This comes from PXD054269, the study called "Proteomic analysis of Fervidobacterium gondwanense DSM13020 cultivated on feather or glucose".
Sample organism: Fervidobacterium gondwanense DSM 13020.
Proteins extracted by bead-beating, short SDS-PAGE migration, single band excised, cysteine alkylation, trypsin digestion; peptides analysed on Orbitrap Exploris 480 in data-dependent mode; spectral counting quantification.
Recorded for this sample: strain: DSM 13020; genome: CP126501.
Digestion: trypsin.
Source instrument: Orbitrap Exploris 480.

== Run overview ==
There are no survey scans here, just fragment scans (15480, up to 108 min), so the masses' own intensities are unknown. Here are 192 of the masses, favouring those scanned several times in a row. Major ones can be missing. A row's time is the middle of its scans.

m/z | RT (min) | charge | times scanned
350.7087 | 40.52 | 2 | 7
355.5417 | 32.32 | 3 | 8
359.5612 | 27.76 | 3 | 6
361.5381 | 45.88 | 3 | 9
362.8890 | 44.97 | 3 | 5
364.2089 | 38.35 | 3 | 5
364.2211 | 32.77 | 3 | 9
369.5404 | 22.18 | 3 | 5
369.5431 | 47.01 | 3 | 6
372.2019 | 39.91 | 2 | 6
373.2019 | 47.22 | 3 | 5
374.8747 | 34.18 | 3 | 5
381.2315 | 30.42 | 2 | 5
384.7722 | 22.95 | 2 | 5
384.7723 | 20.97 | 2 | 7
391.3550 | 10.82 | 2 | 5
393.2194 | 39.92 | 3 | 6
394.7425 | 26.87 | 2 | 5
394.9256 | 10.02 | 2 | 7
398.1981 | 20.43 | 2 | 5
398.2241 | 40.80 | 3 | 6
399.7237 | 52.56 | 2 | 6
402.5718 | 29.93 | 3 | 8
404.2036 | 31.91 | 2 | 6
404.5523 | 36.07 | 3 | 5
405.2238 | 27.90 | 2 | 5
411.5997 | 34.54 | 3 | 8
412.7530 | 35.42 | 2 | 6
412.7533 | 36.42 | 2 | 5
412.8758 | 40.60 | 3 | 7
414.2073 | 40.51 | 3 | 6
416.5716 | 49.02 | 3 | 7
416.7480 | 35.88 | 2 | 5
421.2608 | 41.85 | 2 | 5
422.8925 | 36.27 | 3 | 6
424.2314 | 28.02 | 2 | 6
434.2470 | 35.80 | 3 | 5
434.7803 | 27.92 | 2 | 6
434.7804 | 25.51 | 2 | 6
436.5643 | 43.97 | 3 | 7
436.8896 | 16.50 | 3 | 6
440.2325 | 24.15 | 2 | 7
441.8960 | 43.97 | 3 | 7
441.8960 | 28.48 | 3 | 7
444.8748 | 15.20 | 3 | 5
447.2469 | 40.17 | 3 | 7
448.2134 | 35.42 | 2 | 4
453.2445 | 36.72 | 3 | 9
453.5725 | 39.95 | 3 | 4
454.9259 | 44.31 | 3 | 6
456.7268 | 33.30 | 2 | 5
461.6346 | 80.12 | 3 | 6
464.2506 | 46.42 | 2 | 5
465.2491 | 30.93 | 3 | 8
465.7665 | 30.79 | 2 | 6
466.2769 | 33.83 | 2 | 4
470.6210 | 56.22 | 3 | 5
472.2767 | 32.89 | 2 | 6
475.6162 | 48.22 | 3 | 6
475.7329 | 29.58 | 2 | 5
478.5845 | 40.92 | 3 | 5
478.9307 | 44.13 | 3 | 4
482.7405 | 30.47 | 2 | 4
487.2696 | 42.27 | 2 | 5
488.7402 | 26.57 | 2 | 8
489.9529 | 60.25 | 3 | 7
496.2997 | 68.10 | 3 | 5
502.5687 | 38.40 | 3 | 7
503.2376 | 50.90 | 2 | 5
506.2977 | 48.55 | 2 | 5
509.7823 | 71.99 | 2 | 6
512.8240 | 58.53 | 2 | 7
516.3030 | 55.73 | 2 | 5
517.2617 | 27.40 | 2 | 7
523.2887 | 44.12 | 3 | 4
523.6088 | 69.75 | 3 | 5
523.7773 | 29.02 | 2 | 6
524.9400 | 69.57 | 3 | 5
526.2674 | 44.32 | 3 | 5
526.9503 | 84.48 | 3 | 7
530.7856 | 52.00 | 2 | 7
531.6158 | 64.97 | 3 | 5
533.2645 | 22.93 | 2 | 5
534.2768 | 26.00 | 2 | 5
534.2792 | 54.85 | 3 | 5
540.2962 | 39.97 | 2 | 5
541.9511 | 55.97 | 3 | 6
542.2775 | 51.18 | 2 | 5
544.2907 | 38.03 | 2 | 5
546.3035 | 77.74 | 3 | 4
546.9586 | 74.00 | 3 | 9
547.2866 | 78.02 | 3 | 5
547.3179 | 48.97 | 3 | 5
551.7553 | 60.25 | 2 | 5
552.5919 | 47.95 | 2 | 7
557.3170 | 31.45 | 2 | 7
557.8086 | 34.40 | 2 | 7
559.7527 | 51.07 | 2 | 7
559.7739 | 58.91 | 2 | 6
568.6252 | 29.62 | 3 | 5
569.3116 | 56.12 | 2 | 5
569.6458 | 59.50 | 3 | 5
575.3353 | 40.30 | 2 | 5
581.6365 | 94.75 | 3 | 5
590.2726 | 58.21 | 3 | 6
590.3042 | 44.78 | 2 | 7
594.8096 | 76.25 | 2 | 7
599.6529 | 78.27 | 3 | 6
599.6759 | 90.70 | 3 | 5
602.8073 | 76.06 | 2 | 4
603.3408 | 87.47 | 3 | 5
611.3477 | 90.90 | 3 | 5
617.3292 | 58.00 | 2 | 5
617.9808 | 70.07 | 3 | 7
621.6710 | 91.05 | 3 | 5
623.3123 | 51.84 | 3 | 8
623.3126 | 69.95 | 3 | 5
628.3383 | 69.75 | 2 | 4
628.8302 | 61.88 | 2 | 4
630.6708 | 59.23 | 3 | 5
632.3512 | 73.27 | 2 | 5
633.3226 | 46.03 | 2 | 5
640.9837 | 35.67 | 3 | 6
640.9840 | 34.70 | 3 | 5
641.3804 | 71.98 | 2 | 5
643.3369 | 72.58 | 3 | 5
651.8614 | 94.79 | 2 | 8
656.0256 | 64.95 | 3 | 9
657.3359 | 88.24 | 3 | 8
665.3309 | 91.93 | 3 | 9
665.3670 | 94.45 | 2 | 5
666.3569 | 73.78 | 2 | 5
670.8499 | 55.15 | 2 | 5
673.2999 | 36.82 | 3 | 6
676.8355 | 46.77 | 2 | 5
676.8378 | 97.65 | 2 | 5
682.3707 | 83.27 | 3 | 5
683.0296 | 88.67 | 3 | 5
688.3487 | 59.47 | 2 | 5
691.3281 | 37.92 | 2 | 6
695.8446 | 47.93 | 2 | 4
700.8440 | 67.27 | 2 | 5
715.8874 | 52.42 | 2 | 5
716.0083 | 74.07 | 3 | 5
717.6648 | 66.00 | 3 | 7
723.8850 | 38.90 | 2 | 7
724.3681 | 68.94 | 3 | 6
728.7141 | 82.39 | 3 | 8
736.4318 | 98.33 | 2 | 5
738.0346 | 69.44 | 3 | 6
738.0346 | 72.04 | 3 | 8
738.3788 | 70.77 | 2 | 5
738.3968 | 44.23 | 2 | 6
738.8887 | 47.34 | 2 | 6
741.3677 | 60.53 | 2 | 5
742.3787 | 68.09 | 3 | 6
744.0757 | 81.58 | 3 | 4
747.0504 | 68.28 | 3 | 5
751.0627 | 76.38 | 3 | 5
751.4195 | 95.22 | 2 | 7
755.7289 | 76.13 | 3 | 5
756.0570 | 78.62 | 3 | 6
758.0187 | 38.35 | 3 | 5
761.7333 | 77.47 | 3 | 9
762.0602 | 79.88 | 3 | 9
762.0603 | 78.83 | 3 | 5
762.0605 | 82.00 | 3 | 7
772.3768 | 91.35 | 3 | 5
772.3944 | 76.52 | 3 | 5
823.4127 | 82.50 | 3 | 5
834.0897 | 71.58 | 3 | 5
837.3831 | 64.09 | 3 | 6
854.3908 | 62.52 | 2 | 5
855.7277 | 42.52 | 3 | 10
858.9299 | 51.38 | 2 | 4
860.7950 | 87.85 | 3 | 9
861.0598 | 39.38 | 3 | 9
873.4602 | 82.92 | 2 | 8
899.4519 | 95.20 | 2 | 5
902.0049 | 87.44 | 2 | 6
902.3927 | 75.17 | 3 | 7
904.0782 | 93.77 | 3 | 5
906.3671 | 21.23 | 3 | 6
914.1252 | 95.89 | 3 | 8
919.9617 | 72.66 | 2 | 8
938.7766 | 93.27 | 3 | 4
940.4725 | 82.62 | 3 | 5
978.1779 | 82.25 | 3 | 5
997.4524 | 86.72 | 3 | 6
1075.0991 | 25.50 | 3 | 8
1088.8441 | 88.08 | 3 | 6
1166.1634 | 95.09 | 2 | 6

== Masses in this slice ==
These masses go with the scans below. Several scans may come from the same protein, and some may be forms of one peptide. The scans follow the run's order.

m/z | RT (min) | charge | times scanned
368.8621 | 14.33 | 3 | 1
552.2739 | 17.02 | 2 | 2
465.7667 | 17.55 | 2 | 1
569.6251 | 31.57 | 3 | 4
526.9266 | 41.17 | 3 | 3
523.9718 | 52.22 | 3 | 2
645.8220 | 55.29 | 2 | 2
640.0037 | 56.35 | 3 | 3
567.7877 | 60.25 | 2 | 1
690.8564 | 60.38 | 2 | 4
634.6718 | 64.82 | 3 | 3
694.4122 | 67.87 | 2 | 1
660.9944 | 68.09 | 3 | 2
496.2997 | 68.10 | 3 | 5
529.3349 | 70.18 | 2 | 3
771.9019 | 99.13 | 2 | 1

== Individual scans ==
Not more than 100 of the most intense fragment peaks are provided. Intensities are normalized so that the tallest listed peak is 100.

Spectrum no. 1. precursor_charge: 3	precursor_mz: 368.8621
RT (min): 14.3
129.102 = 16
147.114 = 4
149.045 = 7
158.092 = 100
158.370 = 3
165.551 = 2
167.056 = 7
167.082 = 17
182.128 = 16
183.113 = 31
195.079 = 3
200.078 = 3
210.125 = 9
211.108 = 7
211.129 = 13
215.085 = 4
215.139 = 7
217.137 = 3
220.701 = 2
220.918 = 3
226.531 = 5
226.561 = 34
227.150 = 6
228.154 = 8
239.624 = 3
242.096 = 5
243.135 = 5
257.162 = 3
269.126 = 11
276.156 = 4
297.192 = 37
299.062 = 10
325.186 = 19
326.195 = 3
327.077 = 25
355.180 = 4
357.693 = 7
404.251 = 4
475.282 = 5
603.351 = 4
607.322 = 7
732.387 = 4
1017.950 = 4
Leading candidate: QMLEQAKEK
Match confidence: high, 90%
Source protein: Phosphoglycerate kinase (pgk, A0A1M7T5Y9)
Fragment matches:
  129.102 y1-18
  147.114 y1
  242.096 b2-18
  276.156 y2
  355.180 b3-18
  357.693 y6-18^2
  404.251 y3
  475.282 y4
  603.351 y5
  732.387 y6

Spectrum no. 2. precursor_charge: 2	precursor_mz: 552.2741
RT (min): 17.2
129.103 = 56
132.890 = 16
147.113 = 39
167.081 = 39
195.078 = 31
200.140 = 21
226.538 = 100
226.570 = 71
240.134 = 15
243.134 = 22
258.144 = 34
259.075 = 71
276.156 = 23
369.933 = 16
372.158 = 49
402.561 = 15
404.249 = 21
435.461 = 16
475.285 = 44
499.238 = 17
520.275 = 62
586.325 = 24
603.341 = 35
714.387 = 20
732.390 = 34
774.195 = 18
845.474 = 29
Relative to scan 1, the neutral mass is about 1.03 Da lighter. The peaks in common include that scan's y1, y2, y3, y4, y5 and y6.
Leading candidate: [Gln->pyro-Glu]-QM[Oxidation]LEQAKEK
Match confidence: very high, 99%
Source protein: Phosphoglycerate kinase (pgk, A0A1M7T5Y9)
Fragment matches:
  129.103 y1-18
  147.113 y1
  195.078 b2-64
  200.140 internal AK
  243.134 internal LE
  258.144 y2-18
  259.075 b2
  276.156 y2
  372.158 b3
  404.249 y3
  475.285 y4
  520.275 precursor-64^2
  586.325 y5-17
  603.341 y5
  714.387 y6-18
  732.390 y6
  845.474 y7

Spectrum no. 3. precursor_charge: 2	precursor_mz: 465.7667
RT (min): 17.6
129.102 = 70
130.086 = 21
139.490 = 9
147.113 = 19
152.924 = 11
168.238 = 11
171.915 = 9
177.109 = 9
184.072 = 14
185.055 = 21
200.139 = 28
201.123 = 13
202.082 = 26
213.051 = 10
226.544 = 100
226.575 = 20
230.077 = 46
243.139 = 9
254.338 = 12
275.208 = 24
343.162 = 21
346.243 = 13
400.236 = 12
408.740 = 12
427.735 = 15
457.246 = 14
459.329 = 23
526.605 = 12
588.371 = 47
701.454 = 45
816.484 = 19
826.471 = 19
Leading candidate: NDLELAKK
Match confidence: very high, 99%
Source protein: Phosphoglycerate kinase (pgk, A0A1M7T5Y9)
Fragment matches:
  129.102 y1-18
  130.086 y1-17
  147.113 y1
  200.139 internal AK
  202.082 a2
  213.051 b2-17
  230.077 b2
  275.208 y2
  343.162 b3
  346.243 y3
  400.236 y7-17^2
  408.740 y7^2
  459.329 y4
  588.371 y5
  701.454 y6
  816.484 y7

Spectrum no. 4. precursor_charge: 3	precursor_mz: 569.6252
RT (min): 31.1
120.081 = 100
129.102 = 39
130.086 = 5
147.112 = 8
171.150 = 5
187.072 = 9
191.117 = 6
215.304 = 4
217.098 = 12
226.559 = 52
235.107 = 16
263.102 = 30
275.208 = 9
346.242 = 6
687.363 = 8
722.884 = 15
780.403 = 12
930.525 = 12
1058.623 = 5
Compared with scan 3, the neutral mass is about 776.33 Da heavier. The peaks in common include scan 3's y1, y2 and y3.
Leading candidate: FDAGEEKNDLELAKK
Match confidence: very high, 99%
Source protein: Phosphoglycerate kinase (pgk, A0A1M7T5Y9)
Fragment matches:
  120.081 Imm-F
  129.102 y1-18
  130.086 y1-17
  147.112 y1
  187.072 internal DA
  235.107 a2
  263.102 b2
  275.208 y2
  346.242 y3
  687.363 y12^2
  722.884 y13^2
  780.403 y14^2
  930.525 y8
  1058.623 y9

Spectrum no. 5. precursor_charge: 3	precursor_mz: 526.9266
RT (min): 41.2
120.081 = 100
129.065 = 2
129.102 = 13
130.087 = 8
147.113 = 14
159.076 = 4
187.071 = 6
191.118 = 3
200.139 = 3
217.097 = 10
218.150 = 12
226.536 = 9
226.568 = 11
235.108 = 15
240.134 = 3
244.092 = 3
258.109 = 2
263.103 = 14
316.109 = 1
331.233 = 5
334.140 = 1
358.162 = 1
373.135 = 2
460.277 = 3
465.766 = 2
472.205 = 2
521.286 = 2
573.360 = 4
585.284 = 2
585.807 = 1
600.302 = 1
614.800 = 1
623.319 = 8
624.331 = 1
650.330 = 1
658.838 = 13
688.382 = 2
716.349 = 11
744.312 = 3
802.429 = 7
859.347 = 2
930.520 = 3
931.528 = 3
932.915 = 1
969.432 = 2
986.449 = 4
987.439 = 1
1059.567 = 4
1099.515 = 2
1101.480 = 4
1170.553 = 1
Against scan 4, this peptide measures about 128.10 Da lighter. Shared peaks include that scan's b2 and y1. Moved by the same mass, divided by the ion's charge: that scan's y3 to 218.150 (y2 here), y8 to 802.429 (y7 here), y9 to 930.520 (y8 here), y12^2 to 623.319 (y11^2 here), y13^2 to 658.838 (y12^2 here).
Leading candidate: FDAGEEKNDLELAK
Match confidence: very high, 99%
Source protein: Phosphoglycerate kinase (pgk, A0A1M7T5Y9)
Fragment matches:
  120.081 Imm-F
  129.065 internal AG
  129.102 y1-18
  130.087 y1-17
  147.113 y1
  159.076 internal DA-28
  187.071 internal DA
  200.139 y2-18
  218.150 y2
  235.108 a2
  244.092 internal DAG
  258.109 internal AGE
  263.103 b2
  331.233 y3
  334.140 b3
  358.162 internal DLE
  373.135 internal DAGE
  460.277 y4
  465.766 y8^2
  472.205 internal NDLE
  521.286 y9-18^2
  573.360 y5
  585.807 y10-18^2
  614.800 y11-17^2
  623.319 y11^2
  650.330 y12-17^2
  658.838 y12^2
  688.382 y6
  716.349 y13^2
  802.429 y7
  930.520 y8
  931.528 y8 M+1
  1059.567 y9
  1101.480 b10-18

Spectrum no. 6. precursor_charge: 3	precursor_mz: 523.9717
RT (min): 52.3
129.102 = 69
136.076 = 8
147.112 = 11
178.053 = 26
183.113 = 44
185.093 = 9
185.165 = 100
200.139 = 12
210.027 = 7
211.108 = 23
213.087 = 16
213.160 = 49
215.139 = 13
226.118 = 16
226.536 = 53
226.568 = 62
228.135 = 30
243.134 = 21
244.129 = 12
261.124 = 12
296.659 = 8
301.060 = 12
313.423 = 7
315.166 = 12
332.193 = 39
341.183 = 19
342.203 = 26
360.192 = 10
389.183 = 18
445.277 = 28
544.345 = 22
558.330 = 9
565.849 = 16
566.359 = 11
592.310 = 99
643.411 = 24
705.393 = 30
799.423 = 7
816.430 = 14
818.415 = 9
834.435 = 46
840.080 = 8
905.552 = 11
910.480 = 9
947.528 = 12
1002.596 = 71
Leading candidate: LNPDKPYVVVLGGAK
Match confidence: very high, 99%
Source protein: Phosphoglycerate kinase (pgk, A0A1M7T5Y9)
Fragment matches:
  129.102 y1-18
  136.076 Imm-Y
  147.112 y1
  200.139 a2
  211.108 b2-17
  228.135 b2
  315.166 y4-17
  332.193 y4
  341.183 internal PDK
  360.192 internal PYV
  445.277 y5
  544.345 y6
  558.330 internal PYVVV
  565.849 y11^2
  643.411 y7
  905.552 y9
  1002.596 y10

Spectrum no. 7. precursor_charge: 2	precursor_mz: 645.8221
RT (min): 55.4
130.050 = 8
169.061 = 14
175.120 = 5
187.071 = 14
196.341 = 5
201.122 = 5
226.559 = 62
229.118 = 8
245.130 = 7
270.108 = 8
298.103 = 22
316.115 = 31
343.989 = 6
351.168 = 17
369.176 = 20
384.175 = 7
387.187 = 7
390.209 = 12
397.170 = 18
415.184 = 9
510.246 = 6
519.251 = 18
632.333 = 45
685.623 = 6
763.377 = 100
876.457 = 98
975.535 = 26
Leading candidate: EGEVLMLENTR
Match confidence: very high, 99%
Source protein: Phosphoglycerate kinase (pgk, A0A1M7T5Y9)
Fragment matches:
  169.061 b2-18
  175.120 y1
  187.071 b2
  201.122 internal EV-28
  229.118 internal EV
  245.130 internal LM
  298.103 b3-18
  316.115 b3
  387.187 a4
  390.209 y3
  397.170 b4-18
  415.184 b4
  510.246 b5-18
  519.251 y4
  632.333 y5
  763.377 y6
  876.457 y7
  975.535 y8

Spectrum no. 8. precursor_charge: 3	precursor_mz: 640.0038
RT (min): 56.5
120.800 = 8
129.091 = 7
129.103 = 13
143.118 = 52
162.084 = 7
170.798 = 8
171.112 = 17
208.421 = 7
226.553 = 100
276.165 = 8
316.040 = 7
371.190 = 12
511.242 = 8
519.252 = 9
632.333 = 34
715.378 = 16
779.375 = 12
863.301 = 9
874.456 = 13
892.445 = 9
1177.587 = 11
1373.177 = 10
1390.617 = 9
Leading candidate: AVAELKEGEVLM[Oxidation]LENTR
Match confidence: very high, 99%
Source protein: Phosphoglycerate kinase (pgk, A0A1M7T5Y9)
Fragment matches:
  143.118 a2
  171.112 b2
  276.165 y2
  371.190 b4
  519.252 y4
  632.333 y5
  779.375 y6
  874.456 y15^2
  892.445 y7
  1177.587 y10

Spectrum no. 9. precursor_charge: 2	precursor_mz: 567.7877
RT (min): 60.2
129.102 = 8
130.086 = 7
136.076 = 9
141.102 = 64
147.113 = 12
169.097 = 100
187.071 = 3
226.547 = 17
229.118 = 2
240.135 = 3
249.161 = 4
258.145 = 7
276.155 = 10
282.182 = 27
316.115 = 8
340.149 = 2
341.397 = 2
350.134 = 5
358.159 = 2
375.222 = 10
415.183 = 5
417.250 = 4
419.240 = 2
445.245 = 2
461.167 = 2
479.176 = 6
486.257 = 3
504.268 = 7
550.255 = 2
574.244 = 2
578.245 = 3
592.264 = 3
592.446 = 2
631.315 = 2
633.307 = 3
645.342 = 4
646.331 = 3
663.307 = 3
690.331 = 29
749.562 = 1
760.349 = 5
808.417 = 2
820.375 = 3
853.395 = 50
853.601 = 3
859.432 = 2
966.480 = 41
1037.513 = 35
Leading candidate: PALYGEEVEK
Match confidence: very high, 99%
Source protein: Phosphoglycerate kinase (pgk, A0A1M7T5Y9)
Fragment matches:
  129.102 y1-18
  130.086 y1-17
  136.076 Imm-Y
  141.102 a2
  147.113 y1
  169.097 b2
  187.071 internal GE
  229.118 internal EV
  258.145 y2-18
  276.155 y2
  282.182 b3
  316.115 internal GEE
  340.149 internal EEV-18
  350.134 internal YGE
  358.159 internal EEV
  375.222 y3
  415.183 internal GEEV
  417.250 a4
  445.245 b4
  479.176 internal YGEE
  486.257 y4-18
  504.268 y4
  631.315 b6
  633.307 y5
  690.331 y6
  760.349 b7
  853.395 y7
  966.480 y8
  1037.513 y9

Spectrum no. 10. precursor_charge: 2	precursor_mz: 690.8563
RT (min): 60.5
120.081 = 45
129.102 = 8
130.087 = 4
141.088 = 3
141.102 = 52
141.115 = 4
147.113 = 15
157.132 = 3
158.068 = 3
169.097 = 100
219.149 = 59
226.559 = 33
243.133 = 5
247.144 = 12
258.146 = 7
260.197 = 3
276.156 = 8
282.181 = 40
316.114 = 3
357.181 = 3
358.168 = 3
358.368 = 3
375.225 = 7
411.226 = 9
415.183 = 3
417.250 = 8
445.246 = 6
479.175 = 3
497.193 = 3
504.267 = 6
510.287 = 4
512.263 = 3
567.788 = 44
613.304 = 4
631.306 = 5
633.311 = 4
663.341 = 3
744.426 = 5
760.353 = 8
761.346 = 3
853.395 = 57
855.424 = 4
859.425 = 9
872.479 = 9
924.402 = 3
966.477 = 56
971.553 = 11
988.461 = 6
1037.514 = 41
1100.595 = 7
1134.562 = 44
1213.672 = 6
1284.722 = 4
Relative to scan 9, this peptide measures about 246.14 Da heavier. Recurring here: that scan's y1, y2, y3, y4, y5, y7, y8 and y9.
Leading candidate: FVPALYGEEVEK
Match confidence: very high, 99%
Source protein: Phosphoglycerate kinase (pgk, A0A1M7T5Y9)
Fragment matches:
  120.081 Imm-F
  129.102 y1-18
  130.087 y1-17
  141.102 internal PA-28
  147.113 y1
  169.097 internal PA
  219.149 a2
  247.144 b2
  258.146 y2-18
  276.156 y2
  282.181 internal PAL
  316.114 internal GEE
  375.225 y3
  415.183 internal GEEV
  445.246 internal PALY
  479.175 internal YGEE
  504.267 y4
  567.788 y10^2
  631.306 internal PALYGE
  633.311 y5
  853.395 y7
  966.477 y8
  1037.514 y9
  1134.562 y10

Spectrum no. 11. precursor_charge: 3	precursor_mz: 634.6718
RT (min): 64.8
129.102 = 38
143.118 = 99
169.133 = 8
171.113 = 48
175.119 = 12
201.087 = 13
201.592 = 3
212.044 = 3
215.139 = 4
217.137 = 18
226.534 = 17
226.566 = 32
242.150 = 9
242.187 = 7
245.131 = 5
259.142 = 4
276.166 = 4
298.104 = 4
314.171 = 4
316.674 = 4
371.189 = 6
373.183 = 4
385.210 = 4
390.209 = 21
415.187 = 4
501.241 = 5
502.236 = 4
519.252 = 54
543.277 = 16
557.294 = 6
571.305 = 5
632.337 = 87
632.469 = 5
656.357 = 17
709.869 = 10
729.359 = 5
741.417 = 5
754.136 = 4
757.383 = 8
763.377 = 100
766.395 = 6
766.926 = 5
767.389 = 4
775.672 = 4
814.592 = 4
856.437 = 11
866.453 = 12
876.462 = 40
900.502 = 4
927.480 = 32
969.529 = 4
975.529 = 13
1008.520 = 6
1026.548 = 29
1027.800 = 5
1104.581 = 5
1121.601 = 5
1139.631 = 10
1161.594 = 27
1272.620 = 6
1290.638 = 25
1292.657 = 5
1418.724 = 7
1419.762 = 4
Against scan 8, this peptide measures about 16.00 Da lighter. Shared peaks include that scan's b2, b4, y2, y4 and y5. Moved by the same mass, divided by the ion's charge: that scan's y6 to 763.377, y7 to 876.462, y10 to 1161.594, y15^2 to 866.453.
Leading candidate: AVAELKEGEVLMLENTR
Match confidence: very high, 99%
Source protein: Phosphoglycerate kinase (pgk, A0A1M7T5Y9)
Fragment matches:
  143.118 a2
  171.113 b2
  175.119 y1
  201.087 internal AE
  217.137 internal LM-28
  242.150 b3
  242.187 internal LK
  245.131 internal LM
  259.142 y2-17
  276.166 y2
  314.171 internal AEL
  316.674 y5^2
  371.189 b4
  373.183 y3-17
  390.209 y3
  501.241 y4-18
  519.252 y4
  632.337 y5
  709.869 y12^2
  741.417 b7
  763.377 y6
  866.453 y15^2
  876.462 y7
  927.480 b9
  975.529 y8
  1026.548 b10
  1104.581 y9
  1139.631 b11
  1161.594 y10
  1272.620 y11-18
  1290.638 y11
  1418.724 y12

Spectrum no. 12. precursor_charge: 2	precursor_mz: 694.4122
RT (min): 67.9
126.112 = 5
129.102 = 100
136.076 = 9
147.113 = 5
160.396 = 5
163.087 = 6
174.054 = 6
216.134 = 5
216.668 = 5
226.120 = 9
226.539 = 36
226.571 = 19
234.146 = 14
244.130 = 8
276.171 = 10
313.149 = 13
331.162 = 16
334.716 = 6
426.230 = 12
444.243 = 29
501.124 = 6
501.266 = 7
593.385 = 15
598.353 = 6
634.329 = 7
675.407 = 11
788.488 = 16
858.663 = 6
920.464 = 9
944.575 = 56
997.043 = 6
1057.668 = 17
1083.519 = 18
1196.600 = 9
Leading candidate: SDKIGVITNLLSK
Match confidence: very high, 99%
Source protein: Phosphoglycerate kinase (pgk, A0A1M7T5Y9)
Fragment matches:
  129.102 y1-18
  147.113 y1
  216.134 y2-18
  234.146 y2
  244.130 internal DK
  313.149 b3-18
  331.162 b3
  426.230 b4-18
  444.243 b4
  501.266 b5
  593.385 y11^2
  675.407 y6
  788.488 y7
  944.575 y9
  1057.668 y10

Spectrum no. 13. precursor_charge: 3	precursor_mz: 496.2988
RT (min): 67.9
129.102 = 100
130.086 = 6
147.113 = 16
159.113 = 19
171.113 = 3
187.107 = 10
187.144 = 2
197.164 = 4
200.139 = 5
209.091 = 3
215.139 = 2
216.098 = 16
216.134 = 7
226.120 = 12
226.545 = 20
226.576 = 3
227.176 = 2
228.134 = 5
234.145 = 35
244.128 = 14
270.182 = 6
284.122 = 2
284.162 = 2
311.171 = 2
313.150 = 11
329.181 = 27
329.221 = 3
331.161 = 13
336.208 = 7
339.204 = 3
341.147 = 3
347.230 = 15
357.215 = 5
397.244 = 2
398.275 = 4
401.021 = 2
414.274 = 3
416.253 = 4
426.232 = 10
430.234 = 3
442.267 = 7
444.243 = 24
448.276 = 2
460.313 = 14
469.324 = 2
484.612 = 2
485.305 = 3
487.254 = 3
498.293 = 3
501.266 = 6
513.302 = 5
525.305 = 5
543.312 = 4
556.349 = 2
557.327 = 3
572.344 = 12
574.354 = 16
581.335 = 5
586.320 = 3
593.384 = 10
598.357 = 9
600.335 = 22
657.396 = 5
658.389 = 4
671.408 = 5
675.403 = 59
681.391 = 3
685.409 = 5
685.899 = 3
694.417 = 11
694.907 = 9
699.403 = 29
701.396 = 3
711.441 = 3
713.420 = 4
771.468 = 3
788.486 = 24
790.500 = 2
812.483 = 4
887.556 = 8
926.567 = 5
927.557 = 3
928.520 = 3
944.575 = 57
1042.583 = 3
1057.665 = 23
Compared with scan 12, this peptide measures about 99.06 Da heavier. The peaks in common include scan 12's y1, y2, y6, y7, y9, y10 and y11^2. Shifted by that mass: scan 12's b3 to 430.234 (b4 here), b4 to 543.312 (b5 here), b5 to 600.335 (b6 here).
Leading candidate: VSDKIGVITNLLSK
Match confidence: very high, 99%
Source protein: Phosphoglycerate kinase (pgk, A0A1M7T5Y9)
Fragment matches:
  129.102 y1-18
  130.086 y1-17
  147.113 y1
  159.113 a2
  171.113 internal IG
  187.107 b2
  187.144 internal IT-28
  200.139 internal NL-28
  215.139 internal IT
  216.098 internal TN
  216.134 y2-18
  227.176 internal LL
  228.134 internal NL
  234.145 y2
  244.128 internal DK
  270.182 internal IGV
  284.122 b3-18
  311.171 internal ITN-18
  313.150 internal SDK-18
  329.181 internal ITN
  329.221 y3-18
  331.161 internal SDK
  347.230 y3
  357.215 internal DKI
  398.275 internal KIGV
  430.234 b4
  442.267 internal ITNL
  444.243 internal SDKI
  460.313 y4
  525.305 b5-18
  543.312 b5
  556.349 y5-18
  557.327 y5-17
  572.344 a6
  574.354 y5
  593.384 y11^2
  600.335 b6
  657.396 y6-18
  671.408 a7
  675.403 y6
  681.391 b7-18
  685.409 y13-18^2
  685.899 y13-17^2
  694.417 y13^2
  699.403 b7
  771.468 y7-17
  788.486 y7
  812.483 b8
  887.556 y8
  926.567 y9-18
  927.557 y9-17
  944.575 y9
  1057.665 y10

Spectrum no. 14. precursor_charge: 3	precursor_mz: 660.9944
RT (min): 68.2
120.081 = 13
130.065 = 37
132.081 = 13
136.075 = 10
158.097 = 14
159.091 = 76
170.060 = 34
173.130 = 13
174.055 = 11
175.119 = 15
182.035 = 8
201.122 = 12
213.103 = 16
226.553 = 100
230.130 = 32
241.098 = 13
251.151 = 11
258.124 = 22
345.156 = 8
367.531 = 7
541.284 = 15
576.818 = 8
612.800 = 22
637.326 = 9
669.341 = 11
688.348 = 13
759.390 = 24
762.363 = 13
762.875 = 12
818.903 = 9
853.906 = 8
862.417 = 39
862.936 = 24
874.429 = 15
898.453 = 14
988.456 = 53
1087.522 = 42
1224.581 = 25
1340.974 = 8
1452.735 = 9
Leading candidate: WASLADLHVNDAFGTAHR
Match confidence: very high, 99%
Source protein: Phosphoglycerate kinase (pgk, A0A1M7T5Y9)
Fragment matches:
  120.081 Imm-F
  159.091 Imm-W
  173.130 internal SL-28
  175.119 y1
  201.122 internal SL
  230.130 a2
  251.151 internal LH
  258.124 b2
  345.156 b3
  541.284 y5
  612.800 y11^2
  669.341 y12^2
  688.348 y6
  759.390 y7
  762.363 y14^2
  818.903 y15^2
  853.906 y16-17^2
  862.417 y16^2
  874.429 y8
  988.456 y9
  1087.522 y10
  1224.581 y11

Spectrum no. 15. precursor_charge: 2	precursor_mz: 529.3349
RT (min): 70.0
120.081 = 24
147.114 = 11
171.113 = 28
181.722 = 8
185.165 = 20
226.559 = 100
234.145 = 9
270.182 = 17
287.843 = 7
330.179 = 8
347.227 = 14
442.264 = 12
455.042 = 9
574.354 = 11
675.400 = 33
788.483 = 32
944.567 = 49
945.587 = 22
Relative to scan 12, this peptide measures about 330.15 Da lighter. Shared peaks include scan 12's y1, y2, y6, y7 and y9. Shifted by that mass: that scan's b5 to 171.113 (b2 here).
Leading candidate: IGVITNLLSK
Match confidence: very high, 99%
Source protein: Phosphoglycerate kinase (pgk, A0A1M7T5Y9)
Fragment matches:
  147.114 y1
  171.113 b2
  234.145 y2
  270.182 b3
  347.227 y3
  442.264 internal ITNL
  574.354 y5
  675.400 y6
  788.483 y7
  944.567 y9

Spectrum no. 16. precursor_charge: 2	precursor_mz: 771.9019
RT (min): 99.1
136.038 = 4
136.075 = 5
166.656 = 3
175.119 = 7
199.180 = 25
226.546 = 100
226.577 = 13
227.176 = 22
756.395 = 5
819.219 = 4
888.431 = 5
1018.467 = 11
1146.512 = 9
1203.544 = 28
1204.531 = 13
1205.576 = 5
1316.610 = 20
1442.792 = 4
Leading candidate: IIIGGAMMFTFWR
Match confidence: very high, 99%
Source protein: Phosphoglycerate kinase (pgk, A0A1M7T5Y9)
Fragment matches:
  175.119 y1
  199.180 a2
  227.176 b2
  756.395 y5
  1018.467 y7
  1146.512 y9
  1203.544 y10
  1316.610 y11

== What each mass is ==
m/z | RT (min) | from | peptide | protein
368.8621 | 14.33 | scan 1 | QMLEQAKEK | pgk
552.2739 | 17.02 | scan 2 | [Gln->pyro-Glu]-QM[Oxidation]LEQAKEK | pgk
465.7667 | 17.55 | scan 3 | NDLELAKK | pgk
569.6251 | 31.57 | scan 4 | FDAGEEKNDLELAKK | pgk
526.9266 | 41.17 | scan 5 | FDAGEEKNDLELAK | pgk
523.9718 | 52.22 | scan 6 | LNPDKPYVVVLGGAK | pgk
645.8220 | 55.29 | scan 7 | EGEVLMLENTR | pgk
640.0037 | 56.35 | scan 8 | AVAELKEGEVLM[Oxidation]LENTR | pgk
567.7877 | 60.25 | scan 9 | PALYGEEVEK | pgk
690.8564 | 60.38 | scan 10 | FVPALYGEEVEK | pgk
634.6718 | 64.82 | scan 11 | AVAELKEGEVLMLENTR | pgk
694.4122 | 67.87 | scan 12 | SDKIGVITNLLSK | pgk
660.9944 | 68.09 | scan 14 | WASLADLHVNDAFGTAHR | pgk
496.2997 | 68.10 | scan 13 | VSDKIGVITNLLSK | pgk
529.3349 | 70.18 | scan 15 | IGVITNLLSK | pgk
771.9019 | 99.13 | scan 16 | IIIGGAMMFTFWR | pgk

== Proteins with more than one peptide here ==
- Scans 1, 2, 3, 4, 5, 6, 7, 8, 9, 10, 11, 12, 13, 14, 15 and 16: 14 peptides of Phosphoglycerate kinase (pgk, A0A1M7T5Y9). These scans cover residues 90-151, 183-211, 215-227 and 248-256 of its 399 residues.